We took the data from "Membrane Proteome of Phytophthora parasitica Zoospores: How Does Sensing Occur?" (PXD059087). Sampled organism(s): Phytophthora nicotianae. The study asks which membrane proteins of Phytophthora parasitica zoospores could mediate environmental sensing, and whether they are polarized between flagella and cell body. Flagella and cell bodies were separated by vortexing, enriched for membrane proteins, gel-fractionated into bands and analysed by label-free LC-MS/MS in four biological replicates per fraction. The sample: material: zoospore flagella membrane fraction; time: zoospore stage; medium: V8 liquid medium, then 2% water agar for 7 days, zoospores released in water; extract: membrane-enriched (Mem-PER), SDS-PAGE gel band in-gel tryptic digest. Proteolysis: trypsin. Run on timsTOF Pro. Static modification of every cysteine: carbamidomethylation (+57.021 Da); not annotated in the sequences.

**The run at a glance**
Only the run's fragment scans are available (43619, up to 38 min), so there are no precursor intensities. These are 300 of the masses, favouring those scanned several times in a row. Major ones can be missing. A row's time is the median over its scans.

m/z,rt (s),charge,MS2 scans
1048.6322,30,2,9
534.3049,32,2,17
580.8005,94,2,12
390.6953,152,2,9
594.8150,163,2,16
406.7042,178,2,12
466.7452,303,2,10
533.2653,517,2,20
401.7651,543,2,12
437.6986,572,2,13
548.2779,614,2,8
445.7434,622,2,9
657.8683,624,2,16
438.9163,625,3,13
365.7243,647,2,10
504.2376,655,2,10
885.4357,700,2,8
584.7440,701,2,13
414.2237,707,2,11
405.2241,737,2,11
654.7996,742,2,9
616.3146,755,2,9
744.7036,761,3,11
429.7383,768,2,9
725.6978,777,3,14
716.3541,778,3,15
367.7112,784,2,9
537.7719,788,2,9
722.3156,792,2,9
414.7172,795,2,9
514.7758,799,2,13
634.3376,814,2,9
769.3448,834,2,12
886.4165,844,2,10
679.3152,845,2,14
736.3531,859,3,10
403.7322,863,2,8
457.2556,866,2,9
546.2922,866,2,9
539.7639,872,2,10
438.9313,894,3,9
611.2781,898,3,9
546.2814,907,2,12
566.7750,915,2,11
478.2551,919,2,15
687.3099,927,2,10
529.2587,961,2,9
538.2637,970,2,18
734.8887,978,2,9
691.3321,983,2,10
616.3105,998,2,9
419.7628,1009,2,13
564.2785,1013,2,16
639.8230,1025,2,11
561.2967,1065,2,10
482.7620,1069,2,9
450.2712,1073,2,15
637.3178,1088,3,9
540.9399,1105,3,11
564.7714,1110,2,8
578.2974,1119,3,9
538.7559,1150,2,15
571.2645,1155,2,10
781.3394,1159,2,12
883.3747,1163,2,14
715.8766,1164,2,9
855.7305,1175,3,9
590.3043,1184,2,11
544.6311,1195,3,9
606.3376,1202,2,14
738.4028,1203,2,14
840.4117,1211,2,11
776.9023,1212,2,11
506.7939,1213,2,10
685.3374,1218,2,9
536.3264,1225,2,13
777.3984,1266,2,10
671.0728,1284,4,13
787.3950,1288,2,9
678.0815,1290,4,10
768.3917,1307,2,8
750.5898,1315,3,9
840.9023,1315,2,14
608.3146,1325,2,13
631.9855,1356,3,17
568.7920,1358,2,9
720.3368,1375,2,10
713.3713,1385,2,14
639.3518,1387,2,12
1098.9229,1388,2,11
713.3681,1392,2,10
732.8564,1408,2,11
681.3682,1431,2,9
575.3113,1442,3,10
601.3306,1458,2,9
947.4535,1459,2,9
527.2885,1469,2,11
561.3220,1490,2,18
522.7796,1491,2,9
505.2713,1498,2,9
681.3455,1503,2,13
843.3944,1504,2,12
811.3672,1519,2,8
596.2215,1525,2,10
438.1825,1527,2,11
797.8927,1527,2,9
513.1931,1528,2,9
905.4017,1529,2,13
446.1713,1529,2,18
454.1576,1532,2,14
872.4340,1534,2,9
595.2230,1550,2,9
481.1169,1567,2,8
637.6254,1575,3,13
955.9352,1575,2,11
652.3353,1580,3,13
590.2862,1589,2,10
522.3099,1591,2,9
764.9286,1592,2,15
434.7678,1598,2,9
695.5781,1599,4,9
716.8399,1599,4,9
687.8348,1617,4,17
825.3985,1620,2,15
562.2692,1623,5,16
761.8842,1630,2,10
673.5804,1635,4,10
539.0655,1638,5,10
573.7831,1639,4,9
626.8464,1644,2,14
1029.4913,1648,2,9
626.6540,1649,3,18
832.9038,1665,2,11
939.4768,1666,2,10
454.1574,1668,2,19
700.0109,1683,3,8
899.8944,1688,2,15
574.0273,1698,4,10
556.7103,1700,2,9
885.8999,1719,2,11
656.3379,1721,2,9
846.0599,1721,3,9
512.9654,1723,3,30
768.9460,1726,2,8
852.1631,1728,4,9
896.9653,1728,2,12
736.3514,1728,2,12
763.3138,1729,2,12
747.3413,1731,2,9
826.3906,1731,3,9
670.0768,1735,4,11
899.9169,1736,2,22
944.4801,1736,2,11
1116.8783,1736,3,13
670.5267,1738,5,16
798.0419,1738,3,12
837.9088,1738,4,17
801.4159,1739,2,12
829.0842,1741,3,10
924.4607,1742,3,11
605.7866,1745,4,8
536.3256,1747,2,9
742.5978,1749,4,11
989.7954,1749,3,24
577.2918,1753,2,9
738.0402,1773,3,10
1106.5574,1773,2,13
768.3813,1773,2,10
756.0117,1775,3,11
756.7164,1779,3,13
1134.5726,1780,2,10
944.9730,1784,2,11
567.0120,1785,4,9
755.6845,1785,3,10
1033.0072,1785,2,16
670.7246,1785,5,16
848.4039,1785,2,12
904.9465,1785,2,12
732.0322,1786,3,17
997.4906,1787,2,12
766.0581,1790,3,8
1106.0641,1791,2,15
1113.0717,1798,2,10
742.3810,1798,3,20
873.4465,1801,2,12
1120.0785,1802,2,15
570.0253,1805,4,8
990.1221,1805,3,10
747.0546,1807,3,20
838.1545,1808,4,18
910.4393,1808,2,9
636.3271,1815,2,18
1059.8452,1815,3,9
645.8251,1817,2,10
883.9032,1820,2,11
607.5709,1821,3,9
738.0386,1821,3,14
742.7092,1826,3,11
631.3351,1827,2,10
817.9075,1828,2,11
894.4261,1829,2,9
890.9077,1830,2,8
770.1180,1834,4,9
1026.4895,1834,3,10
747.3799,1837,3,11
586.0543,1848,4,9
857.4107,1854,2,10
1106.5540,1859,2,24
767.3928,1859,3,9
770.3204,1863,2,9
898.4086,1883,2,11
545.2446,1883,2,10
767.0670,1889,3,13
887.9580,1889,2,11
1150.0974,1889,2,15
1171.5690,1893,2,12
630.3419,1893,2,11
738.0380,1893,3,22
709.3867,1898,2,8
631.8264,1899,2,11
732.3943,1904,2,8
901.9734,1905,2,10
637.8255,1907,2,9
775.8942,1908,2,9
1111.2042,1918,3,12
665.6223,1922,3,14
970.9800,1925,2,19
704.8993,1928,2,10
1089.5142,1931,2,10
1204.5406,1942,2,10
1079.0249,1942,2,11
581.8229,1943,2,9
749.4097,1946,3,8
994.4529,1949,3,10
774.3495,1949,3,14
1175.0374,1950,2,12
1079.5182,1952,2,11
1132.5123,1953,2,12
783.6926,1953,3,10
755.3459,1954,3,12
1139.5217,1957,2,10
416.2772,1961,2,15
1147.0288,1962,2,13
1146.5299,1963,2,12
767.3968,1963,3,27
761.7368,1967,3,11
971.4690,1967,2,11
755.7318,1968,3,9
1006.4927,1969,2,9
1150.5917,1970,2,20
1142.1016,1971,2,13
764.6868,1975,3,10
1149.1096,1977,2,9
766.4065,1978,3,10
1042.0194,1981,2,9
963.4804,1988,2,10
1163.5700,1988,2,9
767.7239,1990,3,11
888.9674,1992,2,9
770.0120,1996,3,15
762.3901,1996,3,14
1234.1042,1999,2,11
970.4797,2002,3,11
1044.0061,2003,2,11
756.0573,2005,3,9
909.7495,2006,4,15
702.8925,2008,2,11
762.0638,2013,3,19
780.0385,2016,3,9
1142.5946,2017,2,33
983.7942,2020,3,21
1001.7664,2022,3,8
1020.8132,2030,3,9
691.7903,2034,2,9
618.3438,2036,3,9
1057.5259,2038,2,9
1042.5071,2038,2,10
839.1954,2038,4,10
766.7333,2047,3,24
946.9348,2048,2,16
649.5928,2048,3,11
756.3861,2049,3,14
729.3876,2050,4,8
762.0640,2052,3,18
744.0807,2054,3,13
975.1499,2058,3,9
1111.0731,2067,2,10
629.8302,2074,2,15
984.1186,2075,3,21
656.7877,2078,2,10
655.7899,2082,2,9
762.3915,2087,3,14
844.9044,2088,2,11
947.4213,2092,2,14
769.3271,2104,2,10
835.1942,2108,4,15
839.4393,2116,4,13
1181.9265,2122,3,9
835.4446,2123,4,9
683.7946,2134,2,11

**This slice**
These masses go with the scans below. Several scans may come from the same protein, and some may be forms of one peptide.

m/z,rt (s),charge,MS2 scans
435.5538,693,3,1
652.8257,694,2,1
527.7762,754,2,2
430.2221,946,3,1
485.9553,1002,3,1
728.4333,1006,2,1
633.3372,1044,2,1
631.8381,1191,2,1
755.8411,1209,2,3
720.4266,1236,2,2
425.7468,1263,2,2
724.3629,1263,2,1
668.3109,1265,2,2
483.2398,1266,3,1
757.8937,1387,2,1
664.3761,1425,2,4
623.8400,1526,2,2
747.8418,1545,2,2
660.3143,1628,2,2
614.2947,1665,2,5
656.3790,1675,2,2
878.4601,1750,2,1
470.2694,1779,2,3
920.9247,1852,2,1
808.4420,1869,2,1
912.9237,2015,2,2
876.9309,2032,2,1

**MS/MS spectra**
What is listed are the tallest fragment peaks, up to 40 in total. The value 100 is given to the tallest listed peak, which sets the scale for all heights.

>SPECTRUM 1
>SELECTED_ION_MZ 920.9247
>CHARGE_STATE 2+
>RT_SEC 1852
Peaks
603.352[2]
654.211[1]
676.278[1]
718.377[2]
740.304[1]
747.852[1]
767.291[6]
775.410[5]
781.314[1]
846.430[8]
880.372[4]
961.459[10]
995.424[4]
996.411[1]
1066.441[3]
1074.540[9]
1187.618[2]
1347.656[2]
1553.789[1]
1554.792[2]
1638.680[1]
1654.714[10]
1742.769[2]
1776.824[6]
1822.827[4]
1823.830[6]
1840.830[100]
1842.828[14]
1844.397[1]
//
Sequences that fit: {"VSCM[Oxidation]CILDAGDSDILR": "secure"}
From: 60S ribosomal protein L30 (L914_18857, W2FTT6)
Annotation: 603.352 [y(5)], 654.211 [b(5)], 718.377 [y(6)], 747.852 [y(13) 2+], 767.291 [b(6)], 846.430 [y(8)], 880.372 [b(7)], 961.459 [y(9)], 1066.441 [b(9)], 1074.540 [y(10)], 1187.618 [y(11)], 1347.656 [y(12)], 1654.714 [y(14)], 1840.830 [precursor]

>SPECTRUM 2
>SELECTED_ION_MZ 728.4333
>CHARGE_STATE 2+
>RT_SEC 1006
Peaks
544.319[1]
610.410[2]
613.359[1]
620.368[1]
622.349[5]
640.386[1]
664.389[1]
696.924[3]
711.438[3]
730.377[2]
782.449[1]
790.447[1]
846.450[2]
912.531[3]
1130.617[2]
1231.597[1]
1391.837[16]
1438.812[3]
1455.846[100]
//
Sequences that fit: {"LVIM[Oxidation]ASNTPPLRK": "probable"}
From: 60S ribosomal protein L30 (L914_18857, W2FTT6)
Annotation: 544.319 [b(5)], 610.410 [y(5)], 622.349 [y(11) 2+], 711.438 [y(6)], 782.449 [b(8)-CH4SO], 846.450 [b(8)], 912.531 [y(8)], 1130.617 [y(10)], 1455.846 [precursor]

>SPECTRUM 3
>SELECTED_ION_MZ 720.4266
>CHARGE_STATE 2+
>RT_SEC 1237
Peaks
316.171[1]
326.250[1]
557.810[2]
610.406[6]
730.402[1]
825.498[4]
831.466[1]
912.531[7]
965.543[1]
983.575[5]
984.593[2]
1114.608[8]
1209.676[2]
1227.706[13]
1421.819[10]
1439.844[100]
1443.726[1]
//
Relative to scan 2, this peptide measures about 16.01 Da lighter. Shared peaks include scan 2's y(5) and y(8). Moved by the same mass: scan 2's y(10) to 1114.608.
Sequences that fit: {"LVIMASNTPPLRK": "secure"}
From: 60S ribosomal protein L30 (L914_18857, W2FTT6)
Annotation: 316.171 [int. IMA], 326.250 [b(3)], 557.810 [y(10) 2+], 610.406 [y(5)], 825.498 [y(7)], 912.531 [y(8)], 965.543 [y(9)-H2O], 983.575 [y(9)], 1114.608 [y(10)], 1209.676 [y(11)-H2O], 1227.706 [y(11)], 1439.844 [precursor]

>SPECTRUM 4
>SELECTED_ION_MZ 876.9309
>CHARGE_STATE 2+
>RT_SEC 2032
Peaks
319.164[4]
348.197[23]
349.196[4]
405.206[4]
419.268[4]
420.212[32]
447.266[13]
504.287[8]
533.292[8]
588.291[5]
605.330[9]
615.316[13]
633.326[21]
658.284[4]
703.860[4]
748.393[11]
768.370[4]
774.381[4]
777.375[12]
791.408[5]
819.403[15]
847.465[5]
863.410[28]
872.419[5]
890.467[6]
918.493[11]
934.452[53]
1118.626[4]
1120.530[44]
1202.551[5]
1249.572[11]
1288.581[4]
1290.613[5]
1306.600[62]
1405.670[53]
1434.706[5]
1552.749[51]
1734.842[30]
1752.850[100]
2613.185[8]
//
Sequences that fit: {"SLFVGEWADNTITN[Deamidated]GK": "probable"}
From: Peptidyl-tRNA hydrolase (AM587_10013152, A0A0W8BZN4)
Annotation: 319.164 [y(3)], 348.197 [b(3)], 419.268 [a(4)], 420.212 [y(4)], 447.266 [b(4)], 504.287 [b(5)], 533.292 [y(5)], 605.330 [a(6)], 615.316 [b(6)-H2O], 633.326 [b(6)], 748.393 [y(7)], 768.370 [y(14)-NH3 2+], 819.403 [b(7)], 863.410 [y(8)], 872.419 [b(8)-H2O], 934.452 [y(9)], 1120.530 [y(10)], 1202.551 [b(11)-H2O], 1249.572 [y(11)], 1288.581 [y(12)-H2O], 1306.600 [y(12)], 1405.670 [y(13)], 1434.706 [b(13)], 1552.749 [y(14)], 1752.850 [precursor]

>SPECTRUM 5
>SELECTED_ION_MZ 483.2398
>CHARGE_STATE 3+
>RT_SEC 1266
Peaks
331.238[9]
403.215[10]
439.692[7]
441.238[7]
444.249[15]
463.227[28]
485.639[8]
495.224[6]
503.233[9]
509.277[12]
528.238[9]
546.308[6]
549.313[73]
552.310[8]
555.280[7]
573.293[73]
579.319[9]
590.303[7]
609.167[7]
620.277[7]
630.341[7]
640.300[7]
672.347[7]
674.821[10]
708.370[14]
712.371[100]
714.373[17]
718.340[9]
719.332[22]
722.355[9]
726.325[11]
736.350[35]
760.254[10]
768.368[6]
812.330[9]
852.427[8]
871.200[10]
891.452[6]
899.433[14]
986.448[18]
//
Sequences that fit: {"KSEVEYYSMLAK": "probable"}
From: 60S ribosomal protein L30 (L914_18857, W2FTT6)
Annotation: 331.238 [y(3)], 444.249 [b(4)], 549.313 [y(5)], 555.280 [b(5)-H2O], 573.293 [b(5)], 712.371 [y(6)], 718.340 [b(6)-H2O], 719.332 [b(6)-NH3], 736.350 [b(6)], 899.433 [b(7)], 986.448 [b(8)]

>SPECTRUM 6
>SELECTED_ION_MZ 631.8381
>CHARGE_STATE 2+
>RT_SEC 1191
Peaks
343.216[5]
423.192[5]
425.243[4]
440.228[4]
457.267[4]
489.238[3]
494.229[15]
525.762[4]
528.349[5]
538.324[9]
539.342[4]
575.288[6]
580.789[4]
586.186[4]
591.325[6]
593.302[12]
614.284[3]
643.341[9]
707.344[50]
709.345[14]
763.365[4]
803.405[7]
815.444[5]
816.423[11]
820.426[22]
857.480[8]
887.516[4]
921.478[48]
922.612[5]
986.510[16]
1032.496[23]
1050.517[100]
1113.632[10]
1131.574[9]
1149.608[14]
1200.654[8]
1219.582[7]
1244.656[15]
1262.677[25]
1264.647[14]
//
Sequences that fit: {"LVETLNVAM[Oxidation]EK": "secure"}
From: PB1 domain-containing protein (AM587_10014588, A0A0W8C722)
Annotation: 423.192 [y(3)], 425.243 [b(4)-H2O], 494.229 [y(4)], 525.762 [y(9) 2+], 538.324 [b(5)-H2O], 593.302 [y(5)], 643.341 [y(6)-CH4SO], 707.344 [y(6)], 803.405 [y(7)-NH3], 820.426 [y(7)], 857.480 [y(8)-CH4SO], 921.478 [y(8)], 1050.517 [y(9)], 1131.574 [y(10)-H2O], 1262.677 [precursor]

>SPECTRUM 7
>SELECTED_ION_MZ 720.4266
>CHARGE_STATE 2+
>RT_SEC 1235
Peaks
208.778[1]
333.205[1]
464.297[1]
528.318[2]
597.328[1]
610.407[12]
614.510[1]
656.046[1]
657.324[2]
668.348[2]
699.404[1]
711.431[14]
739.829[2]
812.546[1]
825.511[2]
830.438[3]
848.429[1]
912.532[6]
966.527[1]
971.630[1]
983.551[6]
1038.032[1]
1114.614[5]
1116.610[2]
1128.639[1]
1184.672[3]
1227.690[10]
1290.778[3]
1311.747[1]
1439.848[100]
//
Same precursor as scan 3 and at about the same time. Recurring here: that scan's y(5), y(8), y(10) and y(11).
Sequences that fit: {"LVIMASNTPPLRK": "probable"}
From: 60S ribosomal protein L30 (L914_18857, W2FTT6)
Annotation: 464.297 [int. PPLR], 528.318 [b(5)], 610.407 [y(5)], 711.431 [precursor-H2O 2+], 830.438 [b(8)], 912.532 [y(8)], 966.527 [y(9)-NH3], 983.551 [y(9)], 1114.614 [y(10)], 1227.690 [y(11)], 1439.848 [precursor]

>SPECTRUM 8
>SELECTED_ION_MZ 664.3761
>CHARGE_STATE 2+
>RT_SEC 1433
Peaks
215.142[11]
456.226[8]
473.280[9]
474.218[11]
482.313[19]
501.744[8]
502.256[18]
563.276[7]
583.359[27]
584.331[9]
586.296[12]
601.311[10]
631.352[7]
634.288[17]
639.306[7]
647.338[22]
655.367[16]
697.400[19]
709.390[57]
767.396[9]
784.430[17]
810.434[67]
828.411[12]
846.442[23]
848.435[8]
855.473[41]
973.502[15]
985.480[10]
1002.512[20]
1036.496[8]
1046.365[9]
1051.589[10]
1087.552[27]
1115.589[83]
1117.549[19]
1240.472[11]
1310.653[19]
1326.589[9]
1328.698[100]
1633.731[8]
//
Relative to scan 2, this peptide measures about 128.11 Da lighter. Shared peaks include that scan's b(8). Shifted by that mass: scan 2's y(8) to 784.430 (y(7) here), y(10) to 1002.512 (y(9) here).
Sequences that fit: {"LVIM[Oxidation]ASNTPPLR": "secure"}
From: 60S ribosomal protein L30 (L914_18857, W2FTT6)
Annotation: 473.280 [b(4)], 482.313 [y(4)], 583.359 [y(5)], 631.352 [b(6)], 655.367 [precursor-H2O 2+], 697.400 [y(6)], 767.396 [y(7)-NH3], 784.430 [y(7)], 846.442 [b(8)], 855.473 [y(8)], 985.480 [y(9)-NH3], 1002.512 [y(9)], 1051.589 [y(10)-CH4SO], 1115.589 [y(10)]
Likely co-fragmented peptide: ELNYTSTQVFK (2+, m/z 665.34): 709.390 [y(6)], 810.434 [y(7)], 973.502 [y(8)], 1036.496 [b(9)], 1087.552 [y(9)]

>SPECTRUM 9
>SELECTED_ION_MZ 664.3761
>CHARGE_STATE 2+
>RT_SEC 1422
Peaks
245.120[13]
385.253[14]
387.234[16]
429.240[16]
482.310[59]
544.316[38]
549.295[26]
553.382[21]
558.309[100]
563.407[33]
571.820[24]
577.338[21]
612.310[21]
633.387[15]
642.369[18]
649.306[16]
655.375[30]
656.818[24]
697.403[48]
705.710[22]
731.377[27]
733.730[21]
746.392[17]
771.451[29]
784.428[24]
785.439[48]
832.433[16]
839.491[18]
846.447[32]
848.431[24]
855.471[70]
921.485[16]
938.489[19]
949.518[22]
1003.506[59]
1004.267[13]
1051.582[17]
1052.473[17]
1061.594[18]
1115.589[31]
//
Same precursor as scan 8 and at about the same time. Recurring here: scan 8's b(8), y(4), y(6), y(7), y(8) and y(10).
Sequences that fit: {"LVIM[Oxidation]ASNTPPLR": "secure"}
From: 60S ribosomal protein L30 (L914_18857, W2FTT6)
Annotation: 385.253 [y(3)], 482.310 [y(4)], 544.316 [b(5)], 549.295 [y(10)-H2O 2+], 655.375 [precursor-H2O 2+], 697.403 [y(6)], 784.428 [y(7)], 846.447 [b(8)], 855.471 [y(8)], 1115.589 [y(10)]

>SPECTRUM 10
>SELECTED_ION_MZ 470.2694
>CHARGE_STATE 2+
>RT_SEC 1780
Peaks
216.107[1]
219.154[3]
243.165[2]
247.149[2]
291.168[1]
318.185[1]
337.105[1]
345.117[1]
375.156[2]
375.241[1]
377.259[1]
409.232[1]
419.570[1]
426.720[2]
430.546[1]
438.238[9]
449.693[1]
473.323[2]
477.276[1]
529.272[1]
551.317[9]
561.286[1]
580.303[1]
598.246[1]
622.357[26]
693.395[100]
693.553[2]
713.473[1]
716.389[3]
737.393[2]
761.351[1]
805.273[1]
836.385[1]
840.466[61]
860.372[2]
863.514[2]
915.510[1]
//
Sequences that fit: {"VFAALFGSK": "secure"}
From: ADP-ribosylation factor-like protein 1 (L914_09598, W2IZR8)
Annotation: 219.154 [a(2)], 247.149 [b(2)], 291.168 [y(3)], 318.185 [b(3)], 438.238 [y(4)], 551.317 [y(5)], 622.357 [y(6)], 693.395 [y(7)], 840.466 [y(8)]

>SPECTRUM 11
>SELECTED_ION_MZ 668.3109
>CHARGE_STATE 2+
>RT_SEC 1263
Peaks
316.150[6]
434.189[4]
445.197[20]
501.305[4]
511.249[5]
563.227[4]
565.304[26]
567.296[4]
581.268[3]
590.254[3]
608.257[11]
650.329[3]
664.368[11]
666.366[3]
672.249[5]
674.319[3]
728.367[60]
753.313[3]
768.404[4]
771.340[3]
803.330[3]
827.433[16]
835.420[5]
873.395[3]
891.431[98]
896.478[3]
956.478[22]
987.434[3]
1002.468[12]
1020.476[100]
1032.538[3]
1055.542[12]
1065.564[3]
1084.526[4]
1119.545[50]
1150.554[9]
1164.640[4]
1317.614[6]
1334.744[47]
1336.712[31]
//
Sequences that fit: {"SEVEYYSM[Oxidation]LAK": "secure"}
From: 60S ribosomal protein L30 (L914_18857, W2FTT6)
Annotation: 316.150 [b(3)], 445.197 [b(4)], 501.305 [y(5)-CH4SO], 565.304 [y(5)], 590.254 [b(5)-H2O], 608.257 [b(5)], 664.368 [y(6)-CH4SO], 728.367 [y(6)], 753.313 [b(6)-H2O], 827.433 [y(7)-CH4SO], 891.431 [y(7)], 956.478 [y(8)-CH4SO], 1002.468 [y(8)-H2O], 1020.476 [y(8)], 1055.542 [y(9)-CH4SO], 1119.545 [y(9)]

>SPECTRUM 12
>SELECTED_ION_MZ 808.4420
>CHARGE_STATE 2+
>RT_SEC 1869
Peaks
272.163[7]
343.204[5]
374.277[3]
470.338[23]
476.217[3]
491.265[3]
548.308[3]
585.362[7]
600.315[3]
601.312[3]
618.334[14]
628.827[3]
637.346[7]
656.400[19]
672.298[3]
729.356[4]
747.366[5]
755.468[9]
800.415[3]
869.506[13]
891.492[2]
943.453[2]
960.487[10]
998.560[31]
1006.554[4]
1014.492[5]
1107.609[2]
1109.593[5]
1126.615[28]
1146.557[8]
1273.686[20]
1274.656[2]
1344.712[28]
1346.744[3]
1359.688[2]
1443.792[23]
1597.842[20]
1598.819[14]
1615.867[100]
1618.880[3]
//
Sequences that fit: {"TAVAFQENVADPILK": "secure"}
From: PB1 domain-containing protein (AM587_10014588, A0A0W8C722)
Annotation: 272.163 [b(3)], 343.204 [b(4)], 470.338 [y(4)], 476.217 [int. AFQE], 491.265 [y(9)-NH3 2+], 585.362 [y(5)], 600.315 [b(6)-H2O], 601.312 [b(6)-NH3], 618.334 [b(6)], 628.827 [y(11)-NH3 2+], 637.346 [y(11) 2+], 656.400 [y(6)], 729.356 [b(7)-H2O], 747.366 [b(7)], 755.468 [y(7)], 869.506 [y(8)], 943.453 [b(9)-NH3], 960.487 [b(9)], 998.560 [y(9)], 1014.492 [b(10)-NH3], 1109.593 [y(10)-NH3], 1126.615 [y(10)], 1146.557 [b(11)], 1273.686 [y(11)], 1344.712 [y(12)], 1443.792 [y(13)]

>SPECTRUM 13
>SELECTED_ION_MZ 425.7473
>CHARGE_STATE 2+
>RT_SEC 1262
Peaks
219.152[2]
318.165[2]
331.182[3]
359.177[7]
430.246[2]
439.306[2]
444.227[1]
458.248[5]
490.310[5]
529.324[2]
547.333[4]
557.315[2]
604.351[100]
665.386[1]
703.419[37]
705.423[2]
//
Sequences that fit: {"FVGGMIVK": "secure"}
From: Peptidyl-tRNA hydrolase (AM587_10013152, A0A0W8BZN4)
Annotation: 219.152 [a(2)], 359.177 [int. GGMI], 490.310 [y(4)], 547.333 [y(5)], 604.351 [y(6)], 703.419 [y(7)]

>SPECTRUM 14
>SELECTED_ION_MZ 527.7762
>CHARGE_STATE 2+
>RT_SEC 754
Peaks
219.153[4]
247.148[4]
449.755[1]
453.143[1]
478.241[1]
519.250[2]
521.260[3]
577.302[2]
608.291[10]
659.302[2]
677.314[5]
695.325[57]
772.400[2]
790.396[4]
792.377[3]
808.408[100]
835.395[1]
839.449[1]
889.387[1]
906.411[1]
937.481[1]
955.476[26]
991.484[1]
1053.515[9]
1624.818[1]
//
Sequences that fit: {"VFLSSTEGSK": "secure"}
From: PB1 domain-containing protein (AM587_10014588, A0A0W8C722)
Annotation: 219.153 [a(2)], 247.148 [b(2)], 478.241 [y(9) 2+], 521.260 [y(5)], 608.291 [y(6)], 677.314 [y(7)-H2O], 695.325 [y(7)], 790.396 [y(8)-H2O], 808.408 [y(8)], 955.476 [y(9)]

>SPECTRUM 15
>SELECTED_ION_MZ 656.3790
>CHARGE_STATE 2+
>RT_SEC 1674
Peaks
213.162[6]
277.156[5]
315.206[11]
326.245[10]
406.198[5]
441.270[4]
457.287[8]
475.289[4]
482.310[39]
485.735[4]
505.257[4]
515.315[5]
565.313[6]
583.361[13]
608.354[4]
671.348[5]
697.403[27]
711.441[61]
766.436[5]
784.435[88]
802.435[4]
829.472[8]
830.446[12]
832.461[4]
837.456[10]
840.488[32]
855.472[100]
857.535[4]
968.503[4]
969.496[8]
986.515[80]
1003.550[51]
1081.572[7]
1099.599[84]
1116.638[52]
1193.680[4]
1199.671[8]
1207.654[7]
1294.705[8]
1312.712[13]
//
Relative to scan 8, this peptide measures about 15.99 Da lighter. Recurring here: scan 8's y(4), y(5), y(6), y(7) and y(8). Shifted by that mass: scan 8's b(4) to 457.287, b(8) to 830.446, y(9) to 986.515, y(10) to 1099.599.
Sequences that fit: {"LVIMASNTPPLR": "secure"}
From: 60S ribosomal protein L30 (L914_18857, W2FTT6)
Annotation: 213.162 [b(2)], 326.245 [b(3)], 457.287 [b(4)], 482.310 [y(4)], 583.361 [y(5)], 697.403 [y(6)], 784.435 [y(7)], 830.446 [b(8)], 837.456 [y(8)-H2O], 855.472 [y(8)], 968.503 [y(9)-H2O], 969.496 [y(9)-NH3], 986.515 [y(9)], 1099.599 [y(10)]

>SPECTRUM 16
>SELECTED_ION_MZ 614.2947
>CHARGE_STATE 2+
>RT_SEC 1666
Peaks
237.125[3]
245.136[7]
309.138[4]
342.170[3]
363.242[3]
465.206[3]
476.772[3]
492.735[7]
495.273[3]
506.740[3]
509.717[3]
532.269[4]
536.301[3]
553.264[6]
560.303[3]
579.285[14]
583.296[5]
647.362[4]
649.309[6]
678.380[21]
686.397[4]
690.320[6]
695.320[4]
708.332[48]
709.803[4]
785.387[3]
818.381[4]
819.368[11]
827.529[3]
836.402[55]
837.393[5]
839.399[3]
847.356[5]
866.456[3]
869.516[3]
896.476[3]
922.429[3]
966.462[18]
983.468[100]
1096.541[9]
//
Sequences that fit: {"MLFQEQFER": "secure"}
From: Roadblock/LAMTOR2 domain-containing protein (L915_00923, W2JV05)
Annotation: 245.136 [b(2)], 579.285 [y(4)], 649.309 [b(5)], 690.320 [y(5)-H2O], 708.332 [y(5)], 818.381 [y(6)-H2O], 819.368 [y(6)-NH3], 836.402 [y(6)], 983.468 [y(7)], 1096.541 [y(8)]

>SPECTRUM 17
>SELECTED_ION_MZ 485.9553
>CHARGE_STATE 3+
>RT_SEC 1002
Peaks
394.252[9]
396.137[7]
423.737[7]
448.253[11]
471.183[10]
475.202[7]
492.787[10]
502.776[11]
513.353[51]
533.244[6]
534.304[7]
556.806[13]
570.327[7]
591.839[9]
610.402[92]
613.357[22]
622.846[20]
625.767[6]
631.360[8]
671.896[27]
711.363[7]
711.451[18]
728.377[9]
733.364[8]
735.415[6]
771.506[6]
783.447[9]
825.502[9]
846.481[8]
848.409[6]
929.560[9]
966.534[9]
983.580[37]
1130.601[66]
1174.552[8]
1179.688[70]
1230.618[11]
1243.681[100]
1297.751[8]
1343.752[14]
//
Same neutral mass as scan 2, in a different charge state and at about the same time. Shared peaks include scan 2's y(5), y(6) and y(10).
Sequences that fit: {"LVIM[Oxidation]ASNTPPLRK": "secure"}
From: 60S ribosomal protein L30 (L914_18857, W2FTT6)
Annotation: 448.253 [y(8)-NH3 2+], 513.353 [y(4)], 556.806 [y(10)-H2O 2+], 610.402 [y(5)], 631.360 [b(6)], 711.451 [y(6)], 728.377 [b(7)-NH3], 825.502 [y(7)], 966.534 [y(9)-NH3], 983.580 [y(9)], 1130.601 [y(10)], 1179.688 [y(11)-CH4SO], 1243.681 [y(11)]

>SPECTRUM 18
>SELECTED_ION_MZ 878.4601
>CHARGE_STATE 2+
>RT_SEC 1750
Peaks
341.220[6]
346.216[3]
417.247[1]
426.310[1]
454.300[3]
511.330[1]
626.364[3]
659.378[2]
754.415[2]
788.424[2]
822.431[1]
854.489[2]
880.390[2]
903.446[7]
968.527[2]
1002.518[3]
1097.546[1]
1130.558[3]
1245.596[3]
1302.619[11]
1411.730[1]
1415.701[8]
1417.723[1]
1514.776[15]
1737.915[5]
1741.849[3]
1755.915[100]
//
Sequences that fit: {"LQVIGDQVDEELAAQK": "secure"}
From: Hexose transporter 1 (L917_04922, W2LK85)
Annotation: 341.220 [b(3)], 417.247 [y(4)], 426.310 [a(4)], 454.300 [b(4)], 511.330 [b(5)], 659.378 [y(6)], 754.415 [b(7)], 788.424 [y(7)], 903.446 [y(8)], 1002.518 [y(9)], 1097.546 [b(10)], 1130.558 [y(10)], 1245.596 [y(11)], 1302.619 [y(12)], 1415.701 [y(13)], 1514.776 [y(14)], 1755.915 [precursor]

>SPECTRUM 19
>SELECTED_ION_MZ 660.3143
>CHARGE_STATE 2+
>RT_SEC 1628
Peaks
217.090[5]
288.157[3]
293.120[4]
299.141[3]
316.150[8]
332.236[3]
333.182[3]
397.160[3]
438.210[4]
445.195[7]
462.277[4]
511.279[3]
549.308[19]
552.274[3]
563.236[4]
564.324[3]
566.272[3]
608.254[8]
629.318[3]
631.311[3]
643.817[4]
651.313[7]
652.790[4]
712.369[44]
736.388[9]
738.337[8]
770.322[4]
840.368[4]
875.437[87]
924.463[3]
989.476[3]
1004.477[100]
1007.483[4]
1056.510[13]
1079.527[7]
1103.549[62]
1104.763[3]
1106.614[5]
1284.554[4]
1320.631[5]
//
Relative to scan 11, the neutral mass is about 15.99 Da lighter. The peaks in common include scan 11's b(3), b(4) and b(5). Moved by the same mass: scan 11's y(5) to 549.308, y(6) to 712.369, y(7) to 875.437, y(8) to 1004.477, y(9) to 1103.549.
Sequences that fit: {"SEVEYYSMLAK": "secure"}
From: 60S ribosomal protein L30 (L914_18857, W2FTT6)
Annotation: 288.157 [a(3)], 316.150 [b(3)], 445.195 [b(4)], 462.277 [y(4)], 549.308 [y(5)], 552.274 [y(9) 2+], 608.254 [b(5)], 651.313 [precursor-H2O 2+], 712.369 [y(6)], 875.437 [y(7)], 1004.477 [y(8)], 1103.549 [y(9)]

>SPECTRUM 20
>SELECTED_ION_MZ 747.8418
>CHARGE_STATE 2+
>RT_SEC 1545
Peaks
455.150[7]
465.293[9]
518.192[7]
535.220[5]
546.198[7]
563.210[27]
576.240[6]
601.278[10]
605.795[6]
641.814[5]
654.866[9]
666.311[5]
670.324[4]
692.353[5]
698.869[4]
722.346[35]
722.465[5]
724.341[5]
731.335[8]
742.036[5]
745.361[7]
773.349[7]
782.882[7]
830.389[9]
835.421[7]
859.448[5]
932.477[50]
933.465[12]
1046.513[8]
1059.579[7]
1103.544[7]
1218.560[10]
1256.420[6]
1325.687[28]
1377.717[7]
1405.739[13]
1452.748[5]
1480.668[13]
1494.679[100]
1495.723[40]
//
Sequences that fit: {"FEDGNPIGNCMIK": "secure"}
From: Peptidyl-tRNA hydrolase (AM587_10013152, A0A0W8BZN4)
Annotation: 535.220 [a(5)], 563.210 [b(5)], 601.278 [y(11)-NH3 2+], 722.346 [y(6)], 773.349 [b(7)], 835.421 [y(7)], 932.477 [y(8)], 1046.513 [y(9)], 1103.544 [y(10)], 1218.560 [y(11)], 1494.679 [precursor]

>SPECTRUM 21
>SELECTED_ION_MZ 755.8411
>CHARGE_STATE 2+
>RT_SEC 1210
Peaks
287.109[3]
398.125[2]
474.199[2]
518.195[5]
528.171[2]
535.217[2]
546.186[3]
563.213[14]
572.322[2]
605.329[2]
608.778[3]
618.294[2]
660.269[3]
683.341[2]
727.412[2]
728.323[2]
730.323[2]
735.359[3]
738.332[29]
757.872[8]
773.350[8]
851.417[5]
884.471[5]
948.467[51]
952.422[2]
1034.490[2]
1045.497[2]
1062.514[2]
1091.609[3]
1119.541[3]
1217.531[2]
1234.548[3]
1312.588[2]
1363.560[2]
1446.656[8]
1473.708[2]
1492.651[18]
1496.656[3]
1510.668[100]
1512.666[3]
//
Compared with scan 20, the neutral mass is about 16.00 Da heavier. The peaks in common include scan 20's b(5) and b(7). Moved by the same mass: that scan's y(6) to 738.332, y(7) to 851.417, y(8) to 948.467, y(9) to 1062.514, y(10) to 1119.541.
Sequences that fit: {"FEDGNPIGNCM[Oxidation]IK": "secure"}
From: Peptidyl-tRNA hydrolase (AM587_10013152, A0A0W8BZN4)
Annotation: 535.217 [a(5)], 546.186 [b(5)-NH3], 563.213 [b(5)], 608.778 [y(11)-H2O 2+], 660.269 [b(6)], 738.332 [y(6)], 773.350 [b(7)], 851.417 [y(7)], 884.471 [y(8)-CH4SO], 948.467 [y(8)], 1045.497 [y(9)-NH3], 1062.514 [y(9)], 1119.541 [y(10)], 1217.531 [y(11)-NH3], 1510.668 [precursor]

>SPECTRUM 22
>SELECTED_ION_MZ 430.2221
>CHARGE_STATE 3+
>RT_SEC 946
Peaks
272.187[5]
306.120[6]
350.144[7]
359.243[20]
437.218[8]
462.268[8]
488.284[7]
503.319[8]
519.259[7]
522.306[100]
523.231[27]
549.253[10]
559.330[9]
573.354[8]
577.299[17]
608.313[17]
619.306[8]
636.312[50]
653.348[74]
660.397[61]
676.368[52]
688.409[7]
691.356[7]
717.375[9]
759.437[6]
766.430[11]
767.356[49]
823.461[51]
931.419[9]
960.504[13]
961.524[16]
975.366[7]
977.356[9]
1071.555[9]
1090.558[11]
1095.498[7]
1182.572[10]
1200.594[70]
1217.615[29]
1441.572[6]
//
Sequences that fit: {"AQEHGLMYIAR": "secure"}
From: Hexose transporter 1 (L917_04922, W2LK85)
Annotation: 359.243 [y(3)], 437.218 [int. EHGL], 522.306 [y(4)], 523.231 [b(5)], 549.253 [b(10)-NH3 2+], 636.312 [b(6)], 653.348 [y(5)], 766.430 [y(6)], 767.356 [b(7)], 823.461 [y(7)], 960.504 [y(8)], 1071.555 [y(9)-H2O], 1200.594 [y(10)-NH3], 1217.615 [y(10)]

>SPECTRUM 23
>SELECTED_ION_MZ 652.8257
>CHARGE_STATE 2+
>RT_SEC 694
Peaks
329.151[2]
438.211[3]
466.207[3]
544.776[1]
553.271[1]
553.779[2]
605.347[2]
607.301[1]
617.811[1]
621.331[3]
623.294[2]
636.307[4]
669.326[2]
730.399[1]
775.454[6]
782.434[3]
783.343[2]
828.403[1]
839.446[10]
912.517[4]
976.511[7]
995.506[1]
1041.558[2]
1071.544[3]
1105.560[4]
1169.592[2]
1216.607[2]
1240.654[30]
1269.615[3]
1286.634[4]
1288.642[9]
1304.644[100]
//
Against scan 22, the neutral mass is about 15.99 Da heavier. Shared peaks include scan 22's b(6). Moved by the same mass: scan 22's b(7) to 783.343, y(5) to 669.326, y(6) to 782.434, y(7) to 839.446, y(8) to 976.511.
Sequences that fit: {"AQEHGLM[Oxidation]YIAR": "secure"}
From: Hexose transporter 1 (L917_04922, W2LK85)
Annotation: 329.151 [b(3)], 438.211 [a(4)], 466.207 [b(4)], 553.271 [y(9) 2+], 605.347 [y(5)-CH4SO], 636.307 [b(6)], 669.326 [y(5)], 775.454 [y(7)-CH4SO], 782.434 [y(6)], 783.343 [b(7)], 839.446 [y(7)], 976.511 [y(8)], 1041.558 [y(9)-CH4SO], 1105.560 [y(9)], 1304.644 [precursor]

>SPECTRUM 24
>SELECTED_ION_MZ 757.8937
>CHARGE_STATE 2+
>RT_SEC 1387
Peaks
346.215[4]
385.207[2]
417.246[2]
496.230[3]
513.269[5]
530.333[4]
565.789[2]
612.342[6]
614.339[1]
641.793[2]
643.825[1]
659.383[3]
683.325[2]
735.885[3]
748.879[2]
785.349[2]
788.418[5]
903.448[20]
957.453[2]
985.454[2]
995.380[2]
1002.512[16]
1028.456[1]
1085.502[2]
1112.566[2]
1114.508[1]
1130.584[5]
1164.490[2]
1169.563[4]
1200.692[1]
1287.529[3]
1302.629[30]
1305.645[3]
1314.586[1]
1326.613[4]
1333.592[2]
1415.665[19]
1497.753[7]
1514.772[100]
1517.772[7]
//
Against scan 18, this peptide measures about 241.13 Da lighter. The peaks in common include that scan's y(4), y(6), y(7), y(8), y(9) and y(12). Shifted by that mass: scan 18's b(7) to 513.269 (b(5) here).
Sequences that fit: {"VIGDQVDEELAAQK": "secure"}
From: Hexose transporter 1 (L917_04922, W2LK85)
Annotation: 346.215 [y(3)], 385.207 [b(4)], 417.246 [y(4)], 513.269 [b(5)], 530.333 [y(5)], 565.789 [y(10) 2+], 612.342 [b(6)], 659.383 [y(6)], 748.879 [precursor-H2O 2+], 788.418 [y(7)], 903.448 [y(8)], 957.453 [a(9)], 985.454 [b(9)], 1002.512 [y(9)], 1112.566 [y(10)-H2O], 1130.584 [y(10)], 1169.563 [b(11)], 1302.629 [y(12)], 1514.772 [precursor]

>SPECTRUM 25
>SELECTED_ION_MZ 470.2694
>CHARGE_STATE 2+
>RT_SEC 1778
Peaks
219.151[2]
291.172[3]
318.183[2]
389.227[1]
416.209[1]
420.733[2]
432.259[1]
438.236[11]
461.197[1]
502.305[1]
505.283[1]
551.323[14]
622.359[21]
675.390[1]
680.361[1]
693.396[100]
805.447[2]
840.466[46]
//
The same precursor as scan 10 and at about the same time. Shared peaks include scan 10's b(3), y(4), y(5), y(6), y(7) and y(8).
Sequences that fit: {"VFAALFGSK": "secure"}
From: ADP-ribosylation factor-like protein 1 (L914_09598, W2IZR8)
Annotation: 219.151 [a(2)], 318.183 [b(3)], 420.733 [y(8) 2+], 438.236 [y(4)], 502.305 [b(5)], 551.323 [y(5)], 622.359 [y(6)], 675.390 [y(7)-H2O], 693.396 [y(7)], 840.466 [y(8)]

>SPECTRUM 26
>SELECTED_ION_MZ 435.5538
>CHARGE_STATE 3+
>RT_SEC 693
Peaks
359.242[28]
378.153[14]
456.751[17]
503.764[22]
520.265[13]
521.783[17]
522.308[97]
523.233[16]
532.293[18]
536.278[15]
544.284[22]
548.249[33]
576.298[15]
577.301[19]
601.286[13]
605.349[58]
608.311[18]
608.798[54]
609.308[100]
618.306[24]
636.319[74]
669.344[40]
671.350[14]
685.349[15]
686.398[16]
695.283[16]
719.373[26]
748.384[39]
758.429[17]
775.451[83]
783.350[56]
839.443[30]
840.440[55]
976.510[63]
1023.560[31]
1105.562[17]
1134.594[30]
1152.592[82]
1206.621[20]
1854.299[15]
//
Same neutral mass as scan 23, in a different charge state and at about the same time. Recurring here: that scan's b(6), b(7), y(7), y(8) and y(9).
Sequences that fit: {"AQEHGLM[Oxidation]YIAR": "secure"}
From: Hexose transporter 1 (L917_04922, W2LK85)
Annotation: 359.242 [y(3)], 522.308 [y(4)], 523.233 [b(5)], 544.284 [y(9)-H2O 2+], 605.349 [y(5)-CH4SO], 608.311 [y(10)-H2O 2+], 608.798 [y(10)-NH3 2+], 618.306 [b(6)-H2O], 636.319 [b(6)], 669.344 [y(5)], 775.451 [y(7)-CH4SO], 783.350 [b(7)], 839.443 [y(7)], 976.510 [y(8)], 1105.562 [y(9)]

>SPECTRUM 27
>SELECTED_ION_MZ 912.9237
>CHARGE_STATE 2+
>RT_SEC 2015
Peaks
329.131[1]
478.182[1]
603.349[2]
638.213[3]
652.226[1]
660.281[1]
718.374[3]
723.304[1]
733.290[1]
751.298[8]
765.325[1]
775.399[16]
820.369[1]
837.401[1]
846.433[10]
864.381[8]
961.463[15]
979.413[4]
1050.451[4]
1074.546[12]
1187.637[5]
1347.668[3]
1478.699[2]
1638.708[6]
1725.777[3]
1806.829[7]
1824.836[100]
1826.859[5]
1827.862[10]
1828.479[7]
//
Relative to scan 1, this peptide measures about 16.00 Da lighter. The peaks in common include that scan's y(5), y(6), y(8), y(9), y(10), y(11) and y(12). Shifted by that mass: scan 1's b(5) to 638.213, b(6) to 751.298, b(7) to 864.381, b(9) to 1050.451.
Sequences that fit: {"VSCMCILDAGDSDILR": "secure"}
From: 60S ribosomal protein L30 (L914_18857, W2FTT6)
Annotation: 329.131 [b(3)-H2O], 478.182 [b(4)], 603.349 [y(5)], 638.213 [b(5)], 718.374 [y(6)], 723.304 [a(6)], 733.290 [b(6)-H2O], 751.298 [b(6)], 775.399 [y(7)], 846.433 [y(8)], 864.381 [b(7)], 961.463 [y(9)], 979.413 [b(8)], 1050.451 [b(9)], 1074.546 [y(10)], 1187.637 [y(11)], 1347.668 [y(12)], 1478.699 [y(13)], 1725.777 [y(15)], 1824.836 [precursor]

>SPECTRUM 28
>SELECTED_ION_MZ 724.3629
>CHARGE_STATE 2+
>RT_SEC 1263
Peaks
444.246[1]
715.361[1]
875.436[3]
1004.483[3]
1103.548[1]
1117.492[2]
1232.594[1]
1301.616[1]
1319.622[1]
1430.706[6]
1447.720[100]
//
Relative to scan 19, this peptide measures about 128.10 Da heavier. Recurring here: that scan's y(7), y(8) and y(9). Shifted by that mass: scan 19's b(3) to 444.246 (b(4) here).
Sequences that fit: {"KSEVEYYSMLAK": "probable"}
From: 60S ribosomal protein L30 (L914_18857, W2FTT6)
Annotation: 444.246 [b(4)], 715.361 [precursor-H2O 2+], 875.436 [y(7)], 1004.483 [y(8)], 1103.548 [y(9)], 1117.492 [b(9)], 1232.594 [y(10)], 1301.616 [b(11)], 1319.622 [y(11)], 1447.720 [precursor]

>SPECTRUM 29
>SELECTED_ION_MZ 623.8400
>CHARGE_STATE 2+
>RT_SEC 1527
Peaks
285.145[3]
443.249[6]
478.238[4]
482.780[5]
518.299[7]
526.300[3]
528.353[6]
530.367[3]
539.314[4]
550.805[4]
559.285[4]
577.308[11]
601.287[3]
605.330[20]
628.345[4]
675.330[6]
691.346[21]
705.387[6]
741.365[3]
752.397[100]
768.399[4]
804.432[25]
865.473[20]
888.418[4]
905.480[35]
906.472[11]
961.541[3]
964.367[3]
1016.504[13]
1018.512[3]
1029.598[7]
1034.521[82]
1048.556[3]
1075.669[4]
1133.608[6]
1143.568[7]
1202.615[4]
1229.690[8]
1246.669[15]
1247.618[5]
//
Relative to scan 6, the neutral mass is about 16.00 Da lighter. Moved by the same mass: that scan's y(4) to 478.238, y(5) to 577.308, y(6) to 691.346, y(7) to 804.432, y(8) to 905.480.
Sequences that fit: {"LVETLNVAMEK": "secure"}
From: PB1 domain-containing protein (AM587_10014588, A0A0W8C722)
Annotation: 443.249 [b(4)], 478.238 [y(4)], 559.285 [y(5)-H2O], 577.308 [y(5)], 691.346 [y(6)], 804.432 [y(7)], 905.480 [y(8)], 1016.504 [y(9)-H2O], 1034.521 [y(9)], 1133.608 [y(10)], 1246.669 [precursor]

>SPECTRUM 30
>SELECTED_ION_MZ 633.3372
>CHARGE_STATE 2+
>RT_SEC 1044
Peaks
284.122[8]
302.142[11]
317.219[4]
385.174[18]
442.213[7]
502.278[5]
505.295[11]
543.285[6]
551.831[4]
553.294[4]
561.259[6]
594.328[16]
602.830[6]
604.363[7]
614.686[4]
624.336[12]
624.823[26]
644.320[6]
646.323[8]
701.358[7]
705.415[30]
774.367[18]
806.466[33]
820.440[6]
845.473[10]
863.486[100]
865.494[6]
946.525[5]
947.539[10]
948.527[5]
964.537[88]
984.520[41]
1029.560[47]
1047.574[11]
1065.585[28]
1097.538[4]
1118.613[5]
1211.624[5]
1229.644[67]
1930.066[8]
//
Sequences that fit: {"[Acetyl]-SATTGTTVTSVAK": "secure"}
From: Uncharacterized protein (L917_11320, W2KX79)
Annotation: 284.122 [b(3)-H2O], 317.219 [y(3)], 385.174 [b(4)-H2O], 505.295 [y(5)], 561.259 [b(6)], 604.363 [y(6)], 624.336 [precursor-H2O 2+], 624.823 [precursor-NH3 2+], 705.415 [y(7)], 806.466 [y(8)], 845.473 [y(9)-H2O], 863.486 [y(9)], 946.525 [y(10)-H2O], 964.537 [y(10)], 1047.574 [y(11)-H2O], 1065.585 [y(11)], 1118.613 [y(12)-H2O]

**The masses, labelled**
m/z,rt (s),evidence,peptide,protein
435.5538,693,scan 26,AQEHGLM[Oxidation]YIAR,Hexose transporter 1 (W2LK85)
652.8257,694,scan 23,AQEHGLM[Oxidation]YIAR,Hexose transporter 1 (W2LK85)
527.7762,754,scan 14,VFLSSTEGSK,PB1 domain-containing protein (A0A0W8C722)
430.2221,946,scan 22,AQEHGLMYIAR,Hexose transporter 1 (W2LK85)
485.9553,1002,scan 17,LVIM[Oxidation]ASNTPPLRK,60S ribosomal protein L30 (W2FTT6)
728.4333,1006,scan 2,LVIM[Oxidation]ASNTPPLRK,60S ribosomal protein L30 (W2FTT6)
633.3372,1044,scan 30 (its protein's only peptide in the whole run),[Acetyl]-SATTGTTVTSVAK,Uncharacterized protein (W2KX79) (rests on one peptide)
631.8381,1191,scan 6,LVETLNVAM[Oxidation]EK,PB1 domain-containing protein (A0A0W8C722)
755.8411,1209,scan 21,FEDGNPIGNCM[Oxidation]IK,Peptidyl-tRNA hydrolase (A0A0W8BZN4)
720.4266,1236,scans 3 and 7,LVIMASNTPPLRK,60S ribosomal protein L30 (W2FTT6)
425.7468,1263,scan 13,FVGGMIVK,Peptidyl-tRNA hydrolase (A0A0W8BZN4)
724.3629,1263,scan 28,KSEVEYYSMLAK,60S ribosomal protein L30 (W2FTT6)
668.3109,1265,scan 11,SEVEYYSM[Oxidation]LAK,60S ribosomal protein L30 (W2FTT6)
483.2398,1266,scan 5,KSEVEYYSMLAK,60S ribosomal protein L30 (W2FTT6)
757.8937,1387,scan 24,VIGDQVDEELAAQK,Hexose transporter 1 (W2LK85)
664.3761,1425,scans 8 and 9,LVIM[Oxidation]ASNTPPLR,60S ribosomal protein L30 (W2FTT6)
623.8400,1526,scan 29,LVETLNVAMEK,PB1 domain-containing protein (A0A0W8C722)
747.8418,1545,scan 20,FEDGNPIGNCMIK,Peptidyl-tRNA hydrolase (A0A0W8BZN4)
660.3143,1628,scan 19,SEVEYYSMLAK,60S ribosomal protein L30 (W2FTT6)
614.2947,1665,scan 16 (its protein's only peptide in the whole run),MLFQEQFER,Roadblock/LAMTOR2 domain-containing protein (W2JV05) (rests on one peptide)
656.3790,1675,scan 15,LVIMASNTPPLR,60S ribosomal protein L30 (W2FTT6)
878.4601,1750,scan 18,LQVIGDQVDEELAAQK,Hexose transporter 1 (W2LK85)
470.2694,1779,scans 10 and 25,VFAALFGSK,ADP-ribosylation factor-like protein 1 (W2IZR8)
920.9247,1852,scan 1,VSCM[Oxidation]CILDAGDSDILR,60S ribosomal protein L30 (W2FTT6)
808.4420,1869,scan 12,TAVAFQENVADPILK,PB1 domain-containing protein (A0A0W8C722)
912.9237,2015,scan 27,VSCMCILDAGDSDILR,60S ribosomal protein L30 (W2FTT6)
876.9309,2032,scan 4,SLFVGEWADNTITN[Deamidated]GK,Peptidyl-tRNA hydrolase (A0A0W8BZN4)

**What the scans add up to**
- Scans 1, 2, 3, 5, 7, 8, 9, 11, 15, 17, 19, 27 and 28: 5 peptides of 60S ribosomal protein L30 (L914_18857, W2FTT6). These scans cover residues 45-68 and 91-106 of its 112 residues.
- Scans 4, 13, 20 and 21: 3 peptides of Peptidyl-tRNA hydrolase (AM587_10013152, A0A0W8BZN4). These scans cover residues 711-726, 739-751 and 780-787 of its 789 residues.
- Scans 6, 12, 14 and 29: 3 peptides of PB1 domain-containing protein (AM587_10014588, A0A0W8C722). These scans cover residues 72-81, 91-105 and 110-120 of its 463 residues.
- Scans 18, 22, 23, 24 and 26: 3 peptides of Hexose transporter 1 (L917_04922, W2LK85). These scans cover residues 1-11 and 124-139 of its 375 residues.